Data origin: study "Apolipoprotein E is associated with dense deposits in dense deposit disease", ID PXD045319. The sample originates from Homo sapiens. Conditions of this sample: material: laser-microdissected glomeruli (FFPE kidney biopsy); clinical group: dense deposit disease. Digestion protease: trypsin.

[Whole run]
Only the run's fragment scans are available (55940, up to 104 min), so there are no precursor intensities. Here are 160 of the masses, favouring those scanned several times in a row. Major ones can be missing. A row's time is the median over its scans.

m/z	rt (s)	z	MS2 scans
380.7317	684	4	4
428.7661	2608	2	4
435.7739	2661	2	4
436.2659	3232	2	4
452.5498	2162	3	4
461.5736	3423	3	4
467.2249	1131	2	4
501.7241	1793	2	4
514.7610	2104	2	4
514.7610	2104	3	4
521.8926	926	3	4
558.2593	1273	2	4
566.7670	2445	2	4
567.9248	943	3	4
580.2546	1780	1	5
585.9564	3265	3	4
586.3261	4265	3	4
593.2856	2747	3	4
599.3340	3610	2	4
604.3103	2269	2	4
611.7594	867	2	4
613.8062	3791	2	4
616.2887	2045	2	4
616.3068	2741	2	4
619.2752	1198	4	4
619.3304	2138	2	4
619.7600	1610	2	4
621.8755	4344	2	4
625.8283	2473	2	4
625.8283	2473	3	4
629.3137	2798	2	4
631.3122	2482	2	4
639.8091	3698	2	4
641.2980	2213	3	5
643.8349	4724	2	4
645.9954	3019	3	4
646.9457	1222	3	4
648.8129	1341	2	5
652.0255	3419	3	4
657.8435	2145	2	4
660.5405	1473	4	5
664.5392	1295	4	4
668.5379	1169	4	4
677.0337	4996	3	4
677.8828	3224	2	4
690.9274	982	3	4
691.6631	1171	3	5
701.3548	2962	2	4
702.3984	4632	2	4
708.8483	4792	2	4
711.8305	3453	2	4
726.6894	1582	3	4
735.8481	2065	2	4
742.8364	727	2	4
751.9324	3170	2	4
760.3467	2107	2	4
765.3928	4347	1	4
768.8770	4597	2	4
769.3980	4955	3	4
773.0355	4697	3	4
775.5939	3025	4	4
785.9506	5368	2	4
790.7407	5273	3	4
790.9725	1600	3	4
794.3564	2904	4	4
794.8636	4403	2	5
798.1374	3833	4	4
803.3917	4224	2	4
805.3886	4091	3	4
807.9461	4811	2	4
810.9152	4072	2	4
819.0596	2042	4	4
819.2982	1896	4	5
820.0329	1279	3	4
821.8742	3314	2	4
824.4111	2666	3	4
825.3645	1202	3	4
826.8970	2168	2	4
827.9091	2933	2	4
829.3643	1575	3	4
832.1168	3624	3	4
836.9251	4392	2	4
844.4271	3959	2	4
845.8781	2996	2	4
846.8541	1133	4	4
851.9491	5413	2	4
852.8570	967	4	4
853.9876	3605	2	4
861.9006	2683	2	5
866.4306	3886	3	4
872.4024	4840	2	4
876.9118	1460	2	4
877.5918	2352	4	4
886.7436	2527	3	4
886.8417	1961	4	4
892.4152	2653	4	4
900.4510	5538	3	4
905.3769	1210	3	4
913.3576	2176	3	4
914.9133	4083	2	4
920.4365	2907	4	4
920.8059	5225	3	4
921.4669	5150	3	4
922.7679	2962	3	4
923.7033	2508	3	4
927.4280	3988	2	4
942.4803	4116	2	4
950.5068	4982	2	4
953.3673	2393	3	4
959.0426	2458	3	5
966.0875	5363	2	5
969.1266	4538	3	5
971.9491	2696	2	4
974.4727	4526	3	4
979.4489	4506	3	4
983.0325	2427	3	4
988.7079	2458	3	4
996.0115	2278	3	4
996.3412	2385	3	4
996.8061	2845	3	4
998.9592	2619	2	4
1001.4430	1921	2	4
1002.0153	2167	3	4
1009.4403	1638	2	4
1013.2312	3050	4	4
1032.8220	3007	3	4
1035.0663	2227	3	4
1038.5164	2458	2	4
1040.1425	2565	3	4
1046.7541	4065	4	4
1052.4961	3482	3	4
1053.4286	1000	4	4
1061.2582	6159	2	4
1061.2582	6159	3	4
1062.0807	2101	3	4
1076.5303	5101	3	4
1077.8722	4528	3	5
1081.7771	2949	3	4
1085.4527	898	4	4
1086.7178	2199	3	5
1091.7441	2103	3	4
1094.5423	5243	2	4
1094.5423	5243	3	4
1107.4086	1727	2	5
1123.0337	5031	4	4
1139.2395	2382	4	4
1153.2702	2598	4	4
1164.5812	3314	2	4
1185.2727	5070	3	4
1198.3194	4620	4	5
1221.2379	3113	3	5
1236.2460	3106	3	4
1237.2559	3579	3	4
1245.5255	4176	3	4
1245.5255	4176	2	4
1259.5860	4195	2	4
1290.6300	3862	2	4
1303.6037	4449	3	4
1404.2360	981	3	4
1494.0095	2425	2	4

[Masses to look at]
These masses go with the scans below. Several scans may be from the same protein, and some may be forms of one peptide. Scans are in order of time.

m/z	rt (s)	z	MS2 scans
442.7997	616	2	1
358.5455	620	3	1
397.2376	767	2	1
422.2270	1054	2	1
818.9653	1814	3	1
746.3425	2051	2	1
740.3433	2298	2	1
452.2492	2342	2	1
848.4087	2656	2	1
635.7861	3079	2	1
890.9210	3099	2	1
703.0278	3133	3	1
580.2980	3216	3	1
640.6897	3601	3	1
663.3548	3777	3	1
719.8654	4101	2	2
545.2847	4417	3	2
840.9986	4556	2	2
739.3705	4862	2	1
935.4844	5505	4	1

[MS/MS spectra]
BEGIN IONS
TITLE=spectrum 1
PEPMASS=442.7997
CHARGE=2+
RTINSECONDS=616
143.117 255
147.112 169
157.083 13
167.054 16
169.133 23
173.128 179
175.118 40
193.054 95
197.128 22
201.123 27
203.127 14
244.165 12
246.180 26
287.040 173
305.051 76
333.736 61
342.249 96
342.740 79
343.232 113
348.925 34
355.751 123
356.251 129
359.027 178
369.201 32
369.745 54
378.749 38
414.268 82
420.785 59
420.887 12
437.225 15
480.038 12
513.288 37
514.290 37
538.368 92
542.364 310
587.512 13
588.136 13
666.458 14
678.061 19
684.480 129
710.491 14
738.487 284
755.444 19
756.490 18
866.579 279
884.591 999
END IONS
Possible sequences:
1) TVK[Methyl]AKPVK 70%
2) TVKAK[Methyl]PVK 10%
Source protein: Histone H1.0 (H1-0, P07305)
Peak assignments (first sequence):
y(1) 147.112
a(2) 173.128
b(2) 201.123
y(2) 246.180
internal K[Methyl]AK 342.249
y(6)++ 342.740
b(3) 343.232
b(7)++ 369.745
b(4) 414.268
b(5) 542.364
y(6) 684.480
a(7) 710.491
b(7) 738.487
prec 884.591

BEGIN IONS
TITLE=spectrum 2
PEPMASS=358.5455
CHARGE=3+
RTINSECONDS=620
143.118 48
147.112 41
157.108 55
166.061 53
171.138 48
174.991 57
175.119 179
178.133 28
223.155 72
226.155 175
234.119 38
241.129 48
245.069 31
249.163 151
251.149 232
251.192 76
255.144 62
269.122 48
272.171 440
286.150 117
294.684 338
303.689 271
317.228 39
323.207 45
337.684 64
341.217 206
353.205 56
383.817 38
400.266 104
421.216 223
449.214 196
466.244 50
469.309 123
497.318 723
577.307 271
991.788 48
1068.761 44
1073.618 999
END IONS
Possible sequences:
1) REYKPKPR 99%
Source protein: Endophilin-A2 (SH3GL1, Q99961)
Peak assignments:
y(1)-H2O 157.108
y(1) 175.119
internal KP 226.155
y(4)++ 249.163
y(2)-NH3 255.144
b(2)-NH3 269.122
y(2) 272.171
b(2) 286.150
internal PKP 323.207
b(5)++ 337.684
y(3) 400.266
a(3) 421.216
b(3) 449.214
y(4) 497.318
b(4) 577.307
prec 1073.618

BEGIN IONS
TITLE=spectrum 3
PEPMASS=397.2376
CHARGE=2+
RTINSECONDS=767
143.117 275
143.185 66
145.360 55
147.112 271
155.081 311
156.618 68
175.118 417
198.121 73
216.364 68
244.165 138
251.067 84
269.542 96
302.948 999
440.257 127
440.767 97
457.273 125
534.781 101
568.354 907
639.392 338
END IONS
Possible sequences:
1) GPAPARPK 98%
Source protein: Rho guanine nucleotide exchange factor 17 (ARHGEF17, Q96PE2)
Peak assignments:
y(1) 147.112
b(2) 155.081
a(3) 198.121
y(2) 244.165
y(5) 568.354
y(6) 639.392

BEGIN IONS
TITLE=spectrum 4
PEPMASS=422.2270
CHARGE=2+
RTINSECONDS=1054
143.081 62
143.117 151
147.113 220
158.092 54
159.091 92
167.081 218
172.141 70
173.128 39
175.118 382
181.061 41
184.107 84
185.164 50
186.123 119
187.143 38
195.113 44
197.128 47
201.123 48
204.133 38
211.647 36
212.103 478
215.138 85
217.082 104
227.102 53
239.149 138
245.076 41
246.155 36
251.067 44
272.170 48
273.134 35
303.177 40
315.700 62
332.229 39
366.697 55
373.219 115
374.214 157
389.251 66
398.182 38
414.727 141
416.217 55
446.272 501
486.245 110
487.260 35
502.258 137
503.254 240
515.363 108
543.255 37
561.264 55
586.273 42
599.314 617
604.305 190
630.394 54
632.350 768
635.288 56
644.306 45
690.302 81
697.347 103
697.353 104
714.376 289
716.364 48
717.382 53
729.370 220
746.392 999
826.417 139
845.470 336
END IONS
Possible sequences:
1) PNWGGGKK 99%
Source protein: Cysteine and glycine-rich protein 1 (CSRP1, P21291)
Peak assignments:
y(1) 147.113
imm W 159.091
a(2) 184.107
b(2) 212.103
y(3) 332.229
y(4) 389.251
b(3) 398.182
y(5) 446.272
y(6) 632.350
b(7) 697.347
y(7)-NH3 729.370
y(7) 746.392

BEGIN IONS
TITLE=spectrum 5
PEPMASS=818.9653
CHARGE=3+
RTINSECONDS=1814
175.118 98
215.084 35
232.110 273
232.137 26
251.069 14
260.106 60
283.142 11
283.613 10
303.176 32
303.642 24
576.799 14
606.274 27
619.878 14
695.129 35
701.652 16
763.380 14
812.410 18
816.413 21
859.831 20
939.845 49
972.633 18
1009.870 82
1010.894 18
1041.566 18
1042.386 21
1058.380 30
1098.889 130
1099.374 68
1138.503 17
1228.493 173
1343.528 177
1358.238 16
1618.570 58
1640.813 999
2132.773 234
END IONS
Possible sequences:
1) C[Carbamidomethyl]VNGM[Oxidation]C[Carbamidomethyl]VC[Carbamidomethyl]DDGYTGEDC[Carbamidomethyl]RDR 90%
Source protein: Tenascin (TNC, P24821)
Peak assignments:
y(1) 175.118
a(2) 232.110
b(2) 260.106
y(4)++ 303.642
y(4) 606.274
y(10) 1228.493
y(11) 1343.528
y(13) 1618.570

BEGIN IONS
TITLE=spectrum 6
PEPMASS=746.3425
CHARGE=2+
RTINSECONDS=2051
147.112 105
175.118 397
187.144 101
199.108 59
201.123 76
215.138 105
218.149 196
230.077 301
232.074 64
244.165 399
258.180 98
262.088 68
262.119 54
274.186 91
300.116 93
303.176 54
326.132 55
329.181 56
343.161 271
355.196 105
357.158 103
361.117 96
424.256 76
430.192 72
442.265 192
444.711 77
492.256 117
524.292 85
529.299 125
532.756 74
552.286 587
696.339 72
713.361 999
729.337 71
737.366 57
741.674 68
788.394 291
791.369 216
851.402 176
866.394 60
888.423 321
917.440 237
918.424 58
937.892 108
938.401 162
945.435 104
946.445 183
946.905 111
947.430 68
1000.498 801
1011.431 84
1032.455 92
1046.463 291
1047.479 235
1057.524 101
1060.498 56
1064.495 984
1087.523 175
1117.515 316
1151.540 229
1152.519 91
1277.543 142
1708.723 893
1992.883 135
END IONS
Possible sequences:
1) ITC[Carbamidomethyl]AEEGW[Oxidation]SPTPK 75%
Source protein: Complement factor H-related protein 2 (CFHR2, P36980), if the peptide is right
Peak assignments:
y(1) 147.112
a(2) 187.144
b(2) 215.138
y(2) 244.165
b(3)-H2O 357.158
internal C[Carbamidomethyl]AE 361.117
y(4)-H2O 424.256
y(4) 442.265
y(5) 529.299
y(6)-H2O 713.361
y(7) 788.394
y(8) 917.440
y(10) 1117.515
y(11) 1277.543

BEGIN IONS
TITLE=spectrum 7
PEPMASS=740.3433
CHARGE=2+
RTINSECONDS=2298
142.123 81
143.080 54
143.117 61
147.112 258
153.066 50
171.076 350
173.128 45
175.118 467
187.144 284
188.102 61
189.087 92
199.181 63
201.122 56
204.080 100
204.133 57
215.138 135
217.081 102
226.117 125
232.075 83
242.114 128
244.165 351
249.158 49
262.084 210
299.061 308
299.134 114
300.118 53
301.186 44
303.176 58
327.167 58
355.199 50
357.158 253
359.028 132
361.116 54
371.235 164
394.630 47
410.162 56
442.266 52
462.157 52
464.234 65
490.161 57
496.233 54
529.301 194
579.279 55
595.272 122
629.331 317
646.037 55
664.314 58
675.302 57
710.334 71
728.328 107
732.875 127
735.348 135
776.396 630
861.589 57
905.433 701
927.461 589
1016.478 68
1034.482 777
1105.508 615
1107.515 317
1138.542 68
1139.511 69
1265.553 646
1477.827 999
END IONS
Possible sequences:
1) ITC[Carbamidomethyl]AEEGW[Trp->Kynurenin]SPTPK 90%
Source protein: Complement factor H-related protein 2 (CFHR2, P36980)
Peak assignments:
y(1) 147.112
a(2) 187.144
internal C[Carbamidomethyl]A-CO 204.080
b(2) 215.138
internal C[Carbamidomethyl]A 232.075
y(2) 244.165
internal TC[Carbamidomethyl] 262.084
b(3)-H2O 357.158
internal C[Carbamidomethyl]AE 361.116
y(4) 442.266
internal C[Carbamidomethyl]AEE 490.161
y(5) 529.301
y(7) 776.396
y(8) 905.433
y(9)-H2O 1016.478
y(9) 1034.482
y(10) 1105.508
y(11) 1265.553

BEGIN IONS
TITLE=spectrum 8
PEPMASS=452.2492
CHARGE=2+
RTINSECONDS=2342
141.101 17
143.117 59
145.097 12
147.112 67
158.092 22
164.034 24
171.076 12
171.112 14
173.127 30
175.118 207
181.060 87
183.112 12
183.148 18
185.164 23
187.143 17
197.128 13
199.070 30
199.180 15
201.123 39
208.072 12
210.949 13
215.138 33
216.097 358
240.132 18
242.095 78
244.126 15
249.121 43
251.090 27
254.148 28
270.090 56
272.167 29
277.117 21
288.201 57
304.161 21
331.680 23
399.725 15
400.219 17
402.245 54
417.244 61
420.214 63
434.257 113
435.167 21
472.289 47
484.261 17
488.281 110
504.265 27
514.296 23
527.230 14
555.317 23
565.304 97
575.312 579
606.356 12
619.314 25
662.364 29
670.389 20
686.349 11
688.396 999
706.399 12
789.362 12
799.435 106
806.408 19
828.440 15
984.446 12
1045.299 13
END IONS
Possible sequences:
1) SQLSALER 99%
Source protein: Angiopoietin-related protein 4 (ANGPTL4, Q9BY76)
Peak assignments:
y(1)-NH3 158.092
internal LS-CO 173.127
y(1) 175.118
internal LS-H2O 183.112
b(2)-NH3 199.070
internal LS 201.123
b(2) 216.097
y(2) 304.161
y(7)-H2O++ 399.725
y(3)-NH3 400.219
y(3) 417.244
y(4) 488.281
y(5) 575.312
y(6)-H2O 670.389
y(6) 688.396
y(7)-NH3 799.435

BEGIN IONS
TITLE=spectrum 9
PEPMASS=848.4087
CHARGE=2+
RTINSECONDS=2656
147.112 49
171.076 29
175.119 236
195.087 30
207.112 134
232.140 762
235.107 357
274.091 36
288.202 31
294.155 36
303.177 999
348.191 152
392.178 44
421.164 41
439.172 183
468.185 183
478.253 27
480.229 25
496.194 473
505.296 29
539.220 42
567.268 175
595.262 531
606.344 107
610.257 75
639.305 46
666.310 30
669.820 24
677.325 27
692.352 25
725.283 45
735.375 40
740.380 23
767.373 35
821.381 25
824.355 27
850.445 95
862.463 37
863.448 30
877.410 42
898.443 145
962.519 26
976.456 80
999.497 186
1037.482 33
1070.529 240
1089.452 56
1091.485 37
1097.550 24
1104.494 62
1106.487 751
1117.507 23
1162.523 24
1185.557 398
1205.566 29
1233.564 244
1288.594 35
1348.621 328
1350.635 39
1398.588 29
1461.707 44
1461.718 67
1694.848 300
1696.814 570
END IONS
Possible sequences:
1) YALYDATYETK[Methyl]ESK 70%
2) YALYDATYETKE[Methyl]SK 15%
Source protein: Cofilin-1 (CFL1, P23528) (or a close relative)
Peak assignments (first sequence):
y(1) 147.112
a(2) 207.112
b(2) 235.107
b(3) 348.191
internal LYD 392.178
y(4) 505.296
y(5) 606.344
y(7) 898.443
y(8) 999.497
y(9) 1070.529
y(10) 1185.557
y(11) 1348.621
y(12) 1461.707

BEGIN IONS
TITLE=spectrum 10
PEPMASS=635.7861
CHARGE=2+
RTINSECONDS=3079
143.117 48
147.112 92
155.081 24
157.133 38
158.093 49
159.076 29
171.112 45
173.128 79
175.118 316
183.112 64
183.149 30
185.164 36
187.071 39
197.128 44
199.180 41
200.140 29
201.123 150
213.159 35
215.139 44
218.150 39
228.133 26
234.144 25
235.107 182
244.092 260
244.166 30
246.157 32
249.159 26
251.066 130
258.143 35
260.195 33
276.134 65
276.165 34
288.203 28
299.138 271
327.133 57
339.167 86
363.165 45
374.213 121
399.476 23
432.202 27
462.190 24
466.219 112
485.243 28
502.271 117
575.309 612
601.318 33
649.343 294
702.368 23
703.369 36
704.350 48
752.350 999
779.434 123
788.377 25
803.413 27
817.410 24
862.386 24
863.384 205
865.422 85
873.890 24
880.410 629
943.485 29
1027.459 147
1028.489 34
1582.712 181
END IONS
Possible sequences:
1) GADFQCFQQAR 99%
Source protein: Collagen alpha-1(XVIII) chain (COL18A1, P39060)
Peak assignments:
y(1)-NH3 158.093
internal AD-CO 159.076
y(1) 175.118
internal AD 187.071
b(3) 244.092
y(2) 246.157
internal FQ 276.134
y(3) 374.213
y(4)-NH3 485.243
y(4) 502.271
y(5) 649.343
y(6) 752.350
y(7)-NH3 863.384
y(7) 880.410

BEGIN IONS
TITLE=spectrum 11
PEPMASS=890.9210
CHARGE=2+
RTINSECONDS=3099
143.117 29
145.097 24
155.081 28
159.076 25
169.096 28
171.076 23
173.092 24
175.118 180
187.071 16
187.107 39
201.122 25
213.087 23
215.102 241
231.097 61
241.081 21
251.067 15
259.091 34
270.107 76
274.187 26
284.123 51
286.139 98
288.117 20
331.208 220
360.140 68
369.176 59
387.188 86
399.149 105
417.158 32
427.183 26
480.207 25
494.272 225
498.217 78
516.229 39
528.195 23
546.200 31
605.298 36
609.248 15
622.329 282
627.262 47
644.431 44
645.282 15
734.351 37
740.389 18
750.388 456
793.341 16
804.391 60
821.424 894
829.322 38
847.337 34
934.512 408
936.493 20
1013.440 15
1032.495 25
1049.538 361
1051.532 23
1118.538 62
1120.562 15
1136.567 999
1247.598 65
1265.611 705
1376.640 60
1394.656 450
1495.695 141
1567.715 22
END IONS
Possible sequences:
1) VDATEESDLAQQYGVR 99%
Source protein: Protein disulfide-isomerase (P4HB, P07237)
Peak assignments:
internal AT-CO 145.097
internal AT-H2O 155.081
internal DA-CO 159.076
internal AT 173.092
y(1) 175.118
internal DA 187.071
a(2) 187.107
internal TE-H2O 213.087
b(2) 215.102
internal TE 231.097
internal EE-H2O 241.081
internal EE 259.091
internal DAT-H2O 270.107
y(2) 274.187
b(3) 286.139
internal DAT 288.117
y(3) 331.208
internal TEE 360.140
b(4)-H2O 369.176
b(4) 387.188
internal DATE 417.158
y(4) 494.272
b(5)-H2O 498.217
b(5) 516.229
y(5)-NH3 605.298
y(5) 622.329
b(6)-H2O 627.262
y(6) 750.388
y(7)-NH3 804.391
y(7) 821.424
b(8)-H2O 829.322
b(8) 847.337
y(8) 934.512
b(10)-H2O 1013.440
y(9)-NH3 1032.495
y(9) 1049.538
y(10) 1136.567
y(11)-H2O 1247.598
y(11) 1265.611
y(12)-H2O 1376.640
y(12) 1394.656
y(13) 1495.695

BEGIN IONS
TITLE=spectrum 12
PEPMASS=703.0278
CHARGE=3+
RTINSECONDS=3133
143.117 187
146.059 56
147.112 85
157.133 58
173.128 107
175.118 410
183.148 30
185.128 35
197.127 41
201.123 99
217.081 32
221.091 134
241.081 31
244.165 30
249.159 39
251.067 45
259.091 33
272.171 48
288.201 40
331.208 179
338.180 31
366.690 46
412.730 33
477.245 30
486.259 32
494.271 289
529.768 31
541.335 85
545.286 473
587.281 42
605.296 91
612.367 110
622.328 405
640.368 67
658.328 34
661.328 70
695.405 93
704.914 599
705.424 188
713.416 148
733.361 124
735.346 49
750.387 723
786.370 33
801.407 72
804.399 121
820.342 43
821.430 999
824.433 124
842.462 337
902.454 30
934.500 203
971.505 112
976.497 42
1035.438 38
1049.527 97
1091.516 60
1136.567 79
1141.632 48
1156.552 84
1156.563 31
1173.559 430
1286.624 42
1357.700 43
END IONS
Relative to scan 11, the neutral mass is about 326.23 Da heavier. The peaks in common include that scan's y(3), y(4), y(5), y(6), y(7), y(8), y(9) and y(10). Shifted by that mass: scan 11's b(2) to 541.335 (b(5) here), b(3) to 612.367 (b(6) here), b(4) to 713.416 (b(7) here), b(5) to 842.462 (b(8) here), b(8) to 1173.559 (b(11) here).
Possible sequences:
1) LAK[Methyl]VDATEESDLAQQYGVR 75%
2) LAKVD[Methyl]ATEESDLAQQYGVR 10%
Source protein: Protein disulfide-isomerase (P4HB, P07237)
Peak assignments (first sequence):
a(2) 157.133
y(1) 175.118
b(2) 185.128
internal ES 217.081
internal YG 221.091
internal EE-H2O 241.081
internal EE 259.091
y(3) 331.208
b(8)-H2O++ 412.730
y(4)-NH3 477.245
b(9)++ 486.259
y(4) 494.271
b(10)++ 529.768
b(5) 541.335
b(11)++ 587.281
y(5)-NH3 605.296
b(6) 612.367
y(5) 622.328
b(7)-H2O 695.405
b(7) 713.416
y(6)-NH3 733.361
y(6) 750.387
y(7)-NH3 804.399
y(7) 821.430
b(8) 842.462
y(8) 934.500
b(9) 971.505
y(9) 1049.527
y(10) 1136.567
b(11)-NH3 1156.552
b(11) 1173.559
b(12) 1286.624
b(13) 1357.700

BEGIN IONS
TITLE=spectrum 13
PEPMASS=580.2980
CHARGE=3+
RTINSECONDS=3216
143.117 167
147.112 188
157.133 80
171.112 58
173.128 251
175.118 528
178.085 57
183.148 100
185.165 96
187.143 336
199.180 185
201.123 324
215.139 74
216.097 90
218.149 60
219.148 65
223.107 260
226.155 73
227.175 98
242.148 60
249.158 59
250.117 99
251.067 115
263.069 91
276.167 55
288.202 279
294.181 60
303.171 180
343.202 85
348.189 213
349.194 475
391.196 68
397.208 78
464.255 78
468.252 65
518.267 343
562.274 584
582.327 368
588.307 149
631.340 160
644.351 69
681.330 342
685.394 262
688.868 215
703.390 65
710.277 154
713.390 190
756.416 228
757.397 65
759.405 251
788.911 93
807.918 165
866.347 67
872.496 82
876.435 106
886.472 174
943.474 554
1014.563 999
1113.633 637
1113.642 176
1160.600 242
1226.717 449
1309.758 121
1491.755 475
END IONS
Possible sequences:
1) YSDM[Oxidation]IVAAIQAEK[Methyl]NR 65%
2) YSDM[Oxidation]IVAAIQAE[Methyl]KNR 15%
Source protein: Histone H1.0 (H1-0, P07305), if the peptide is right
Peak assignments (first sequence):
y(1) 175.118
a(2) 223.107
internal VAA 242.148
y(5) 631.340
y(6) 759.405
y(7) 872.496
y(9) 1014.563
y(10) 1113.642
y(11) 1226.717
y(12)-CH4SO 1309.758

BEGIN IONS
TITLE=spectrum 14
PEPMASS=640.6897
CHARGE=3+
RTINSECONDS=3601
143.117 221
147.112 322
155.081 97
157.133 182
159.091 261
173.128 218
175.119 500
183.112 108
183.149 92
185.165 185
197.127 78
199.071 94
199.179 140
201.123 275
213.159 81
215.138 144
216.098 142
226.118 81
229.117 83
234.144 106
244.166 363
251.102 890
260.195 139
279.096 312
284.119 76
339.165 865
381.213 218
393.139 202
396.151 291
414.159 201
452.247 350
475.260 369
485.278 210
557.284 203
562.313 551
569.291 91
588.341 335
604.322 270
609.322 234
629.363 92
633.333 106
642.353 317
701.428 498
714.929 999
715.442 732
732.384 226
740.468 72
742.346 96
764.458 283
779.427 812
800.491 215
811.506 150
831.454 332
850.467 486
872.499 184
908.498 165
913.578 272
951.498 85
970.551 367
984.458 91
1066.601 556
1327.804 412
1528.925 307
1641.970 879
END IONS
Possible sequences:
1) DYNVTANSK[Methyl]LVIITAGAR 85%
Source protein: L-lactate dehydrogenase A chain (LDHA, P00338)
Peak assignments:
y(1) 175.119
a(2) 251.102
b(2) 279.096
b(3) 393.139
y(5) 475.260
y(6) 588.341
y(7) 701.428
y(14)++ 714.929
y(15)++ 764.458
y(8) 800.491
y(9) 913.578
y(13) 1327.804
y(16) 1641.970

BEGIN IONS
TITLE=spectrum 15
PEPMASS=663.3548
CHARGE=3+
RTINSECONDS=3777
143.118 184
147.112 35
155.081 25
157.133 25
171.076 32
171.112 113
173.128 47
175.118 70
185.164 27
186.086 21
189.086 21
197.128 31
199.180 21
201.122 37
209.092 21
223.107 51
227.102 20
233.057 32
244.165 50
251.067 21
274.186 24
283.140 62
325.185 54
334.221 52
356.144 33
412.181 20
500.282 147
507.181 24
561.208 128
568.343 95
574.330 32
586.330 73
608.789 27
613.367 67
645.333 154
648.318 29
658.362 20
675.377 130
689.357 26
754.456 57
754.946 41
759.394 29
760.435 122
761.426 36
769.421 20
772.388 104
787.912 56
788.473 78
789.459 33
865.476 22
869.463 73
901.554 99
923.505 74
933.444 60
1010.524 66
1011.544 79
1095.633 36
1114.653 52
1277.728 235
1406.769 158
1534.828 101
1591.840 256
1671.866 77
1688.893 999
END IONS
Possible sequences:
1) GLEPGQEYNVLLTAEK[Methyl]GR 70%
2) GLEPGQEYNVLLTAE[Methyl]KGR 15%
Source protein: Tenascin (TNC, P24821)
Peak assignments (first sequence):
a(2) 143.118
internal PG 155.081
b(2) 171.112
y(1) 175.118
internal GQ 186.086
internal EP-H2O 209.092
internal EP 227.102
internal PGQ 283.140
internal EPGQ 412.181
y(5) 574.330
y(6) 675.377
y(13)-NH3++ 759.394
y(14)-NH3++ 787.912
y(8) 901.554
y(10) 1114.653
y(11) 1277.728
y(12) 1406.769
y(13) 1534.828
y(14) 1591.840
y(15)-NH3 1671.866
y(15) 1688.893

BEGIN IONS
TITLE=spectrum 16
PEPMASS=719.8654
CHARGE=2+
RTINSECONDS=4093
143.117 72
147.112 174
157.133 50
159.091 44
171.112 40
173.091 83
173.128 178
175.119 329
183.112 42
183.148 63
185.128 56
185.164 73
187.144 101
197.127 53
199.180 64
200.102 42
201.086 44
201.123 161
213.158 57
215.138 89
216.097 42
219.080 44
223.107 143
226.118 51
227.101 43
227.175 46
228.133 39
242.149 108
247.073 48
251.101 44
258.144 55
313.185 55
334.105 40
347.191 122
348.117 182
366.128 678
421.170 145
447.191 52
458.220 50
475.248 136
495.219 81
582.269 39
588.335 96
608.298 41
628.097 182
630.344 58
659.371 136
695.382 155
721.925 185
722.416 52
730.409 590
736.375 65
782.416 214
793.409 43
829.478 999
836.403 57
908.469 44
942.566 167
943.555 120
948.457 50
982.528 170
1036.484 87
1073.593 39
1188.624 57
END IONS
Possible sequences:
1) YSDMIVAAIQAEK 99%
Source protein: Histone H1.0 (H1-0, P07305)
Peak assignments:
internal VA-CO 143.117
y(1) 147.112
internal AI-CO 157.133
internal VA 171.112
internal AE-CO 173.091
internal AI 185.128
internal IV-CO 185.164
internal QA 200.102
internal AE 201.086
internal IV 213.158
internal DM-CO 219.080
a(2) 223.107
internal IQ 242.149
internal DM 247.073
b(2) 251.101
y(2)-H2O 258.144
internal AIQ 313.185
internal SDM 334.105
y(3) 347.191
b(3)-H2O 348.117
b(3) 366.128
internal SDMI 447.191
y(4)-NH3 458.220
y(4) 475.248
y(5) 588.335
y(6) 659.371
y(7) 730.409
y(8) 829.478
y(9) 942.566
y(10) 1073.593
y(11) 1188.624

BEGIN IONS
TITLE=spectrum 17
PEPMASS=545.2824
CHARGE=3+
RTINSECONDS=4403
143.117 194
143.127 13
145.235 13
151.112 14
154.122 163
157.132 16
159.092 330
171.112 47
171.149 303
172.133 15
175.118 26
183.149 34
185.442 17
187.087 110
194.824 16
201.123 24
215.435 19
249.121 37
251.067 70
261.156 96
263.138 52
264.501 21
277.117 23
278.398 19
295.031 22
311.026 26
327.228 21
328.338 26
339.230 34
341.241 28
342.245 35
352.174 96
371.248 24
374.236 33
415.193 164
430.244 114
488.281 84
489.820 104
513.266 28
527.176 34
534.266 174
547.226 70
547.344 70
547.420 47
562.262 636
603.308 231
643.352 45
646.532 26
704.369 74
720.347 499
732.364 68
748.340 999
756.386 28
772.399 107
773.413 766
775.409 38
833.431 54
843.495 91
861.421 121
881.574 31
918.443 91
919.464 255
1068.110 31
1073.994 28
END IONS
Possible sequences:
1) REEFWLGLDNLNK 99%
Source protein: Tenascin (TNC, P24821)
Peak assignments:
internal LG-CO 143.117
imm W 159.092
internal LG 171.112
internal EF-CO 249.121
y(2) 261.156
internal EF 277.117
y(3) 374.236
b(3) 415.193
y(4) 488.281
a(4) 534.266
b(4) 562.262
y(5) 603.308
a(5) 720.347
b(5) 748.340
y(7)-NH3 756.386
y(7) 773.413
a(6) 833.431
b(6) 861.421
b(7) 918.443

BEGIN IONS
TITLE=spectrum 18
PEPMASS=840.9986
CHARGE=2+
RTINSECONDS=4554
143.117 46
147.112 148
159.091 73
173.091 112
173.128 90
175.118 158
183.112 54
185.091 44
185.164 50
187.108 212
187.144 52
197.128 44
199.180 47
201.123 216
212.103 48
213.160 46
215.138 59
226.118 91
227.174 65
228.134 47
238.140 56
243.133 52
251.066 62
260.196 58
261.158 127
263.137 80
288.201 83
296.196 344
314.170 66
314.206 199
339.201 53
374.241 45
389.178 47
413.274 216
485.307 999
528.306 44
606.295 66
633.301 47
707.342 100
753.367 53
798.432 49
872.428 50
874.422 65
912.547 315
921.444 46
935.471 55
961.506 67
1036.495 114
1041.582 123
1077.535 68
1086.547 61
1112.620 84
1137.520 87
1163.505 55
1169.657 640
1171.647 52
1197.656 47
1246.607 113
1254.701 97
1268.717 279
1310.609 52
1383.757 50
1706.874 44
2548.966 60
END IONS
Possible sequences:
1) VTLVVGASQDIIPQLK 99%
Source protein: Catechol O-methyltransferase (COMT, P21964)
Peak assignments:
y(1) 147.112
a(2) 173.128
b(2)-H2O 183.112
internal LV-CO 185.164
internal TL-CO 187.144
internal TL-H2O 197.128
internal II-CO 199.180
b(2) 201.123
internal LV 213.160
internal TL 215.138
internal PQ 226.118
internal II 227.174
internal VGA 228.134
y(2) 260.196
b(3)-H2O 296.196
b(3) 314.206
internal IPQ 339.201
b(4) 413.274
y(4) 485.307
y(9) 1041.582
y(10) 1112.620
y(11) 1169.657
y(12) 1268.717

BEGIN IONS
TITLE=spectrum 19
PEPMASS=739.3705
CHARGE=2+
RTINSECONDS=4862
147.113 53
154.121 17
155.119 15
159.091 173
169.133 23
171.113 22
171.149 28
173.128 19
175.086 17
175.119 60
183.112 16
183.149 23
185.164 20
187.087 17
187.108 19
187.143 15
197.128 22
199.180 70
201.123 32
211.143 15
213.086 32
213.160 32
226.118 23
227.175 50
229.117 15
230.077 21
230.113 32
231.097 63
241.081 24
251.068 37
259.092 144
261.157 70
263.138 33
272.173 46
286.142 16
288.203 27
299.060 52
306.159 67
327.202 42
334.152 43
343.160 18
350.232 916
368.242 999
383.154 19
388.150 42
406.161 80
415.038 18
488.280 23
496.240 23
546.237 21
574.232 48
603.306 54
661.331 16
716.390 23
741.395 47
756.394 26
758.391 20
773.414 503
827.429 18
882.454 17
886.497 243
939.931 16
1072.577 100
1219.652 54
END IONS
Against scan 17, this peptide measures about 156.10 Da lighter. The peaks in common include that scan's y(2), y(4), y(5) and y(7). Shifted by that mass: that scan's b(3) to 259.092 (b(2) here), b(4) to 406.161 (b(3) here).
Possible sequences:
1) EEFWLGLDNLNK 99%
Source protein: Tenascin (TNC, P24821)
Peak assignments:
y(1) 147.113
imm W 159.091
a(2) 231.097
b(2)-H2O 241.081
b(2) 259.092
y(2) 261.157
internal GLD 286.142
internal LDN 343.160
b(3)-H2O 388.150
b(3) 406.161
y(4) 488.280
b(4)-H2O 574.232
y(5) 603.306
y(6) 716.390
y(7)-NH3 756.394
y(7) 773.414
y(8) 886.497
y(9) 1072.577
y(10) 1219.652

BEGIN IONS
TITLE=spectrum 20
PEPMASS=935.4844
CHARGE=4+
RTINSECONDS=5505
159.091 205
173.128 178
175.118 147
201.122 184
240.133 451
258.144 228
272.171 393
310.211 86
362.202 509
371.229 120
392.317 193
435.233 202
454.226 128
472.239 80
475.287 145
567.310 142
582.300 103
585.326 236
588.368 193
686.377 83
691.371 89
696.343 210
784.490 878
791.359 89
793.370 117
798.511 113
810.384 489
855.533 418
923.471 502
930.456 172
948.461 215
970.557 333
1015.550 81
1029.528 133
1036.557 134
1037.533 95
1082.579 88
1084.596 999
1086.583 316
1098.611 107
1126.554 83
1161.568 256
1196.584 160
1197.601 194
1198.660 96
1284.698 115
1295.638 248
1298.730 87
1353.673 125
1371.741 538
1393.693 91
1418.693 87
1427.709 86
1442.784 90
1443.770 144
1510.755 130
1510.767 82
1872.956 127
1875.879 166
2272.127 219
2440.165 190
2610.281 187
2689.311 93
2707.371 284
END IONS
Possible sequences: no peptide assigned

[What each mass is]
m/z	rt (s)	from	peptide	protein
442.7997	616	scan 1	TVK[Methyl]AKPVK (site uncertain)	H1-0
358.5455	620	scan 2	REYKPKPR	SH3GL1
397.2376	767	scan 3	GPAPARPK	ARHGEF17
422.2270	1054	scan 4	PNWGGGKK	CSRP1
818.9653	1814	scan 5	C[Carbamidomethyl]VNGM[Oxidation]C[Carbamidomethyl]VC[Carbamidomethyl]DDGYTGEDC[Carbamidomethyl]RDR	TNC
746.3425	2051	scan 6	ITC[Carbamidomethyl]AEEGW[Oxidation]SPTPK (uncertain)	CFHR2, if the peptide is right
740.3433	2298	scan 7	ITC[Carbamidomethyl]AEEGW[Trp->Kynurenin]SPTPK	CFHR2
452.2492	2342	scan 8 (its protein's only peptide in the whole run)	SQLSALER	ANGPTL4 (rests on one peptide)
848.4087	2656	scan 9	YALYDATYETK[Methyl]ESK (site uncertain)	CFL1 (or a close relative)
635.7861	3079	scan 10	GADFQCFQQAR	COL18A1
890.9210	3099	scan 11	VDATEESDLAQQYGVR	P4HB
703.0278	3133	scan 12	LAK[Methyl]VDATEESDLAQQYGVR (site uncertain)	P4HB
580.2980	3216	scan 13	YSDM[Oxidation]IVAAIQAEK[Methyl]NR (uncertain)	H1-0, if the peptide is right
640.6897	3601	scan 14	DYNVTANSK[Methyl]LVIITAGAR	LDHA
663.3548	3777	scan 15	GLEPGQEYNVLLTAEK[Methyl]GR (site uncertain)	TNC
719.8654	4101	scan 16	YSDMIVAAIQAEK	H1-0
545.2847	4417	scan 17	REEFWLGLDNLNK	TNC
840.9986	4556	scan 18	VTLVVGASQDIIPQLK	COMT
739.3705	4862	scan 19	EEFWLGLDNLNK	TNC
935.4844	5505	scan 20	unassigned	-

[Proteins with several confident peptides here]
- Scans 1 and 16: 2 peptides of Histone H1.0 (H1-0, P07305). These scans cover residues 28-40 and 162-169 of its 194 residues. Scan 13 may belong here too.
- Scans 5, 15, 17 and 19: 4 peptides of Tenascin (TNC, P24821). These scans cover residues 480-499, 1042-1059 and 2051-2063 of its 2201 residues.
- Scans 11 and 12: 2 peptides of Protein disulfide-isomerase (P4HB, P07237). These scans cover residues 79-97 of its 508 residues.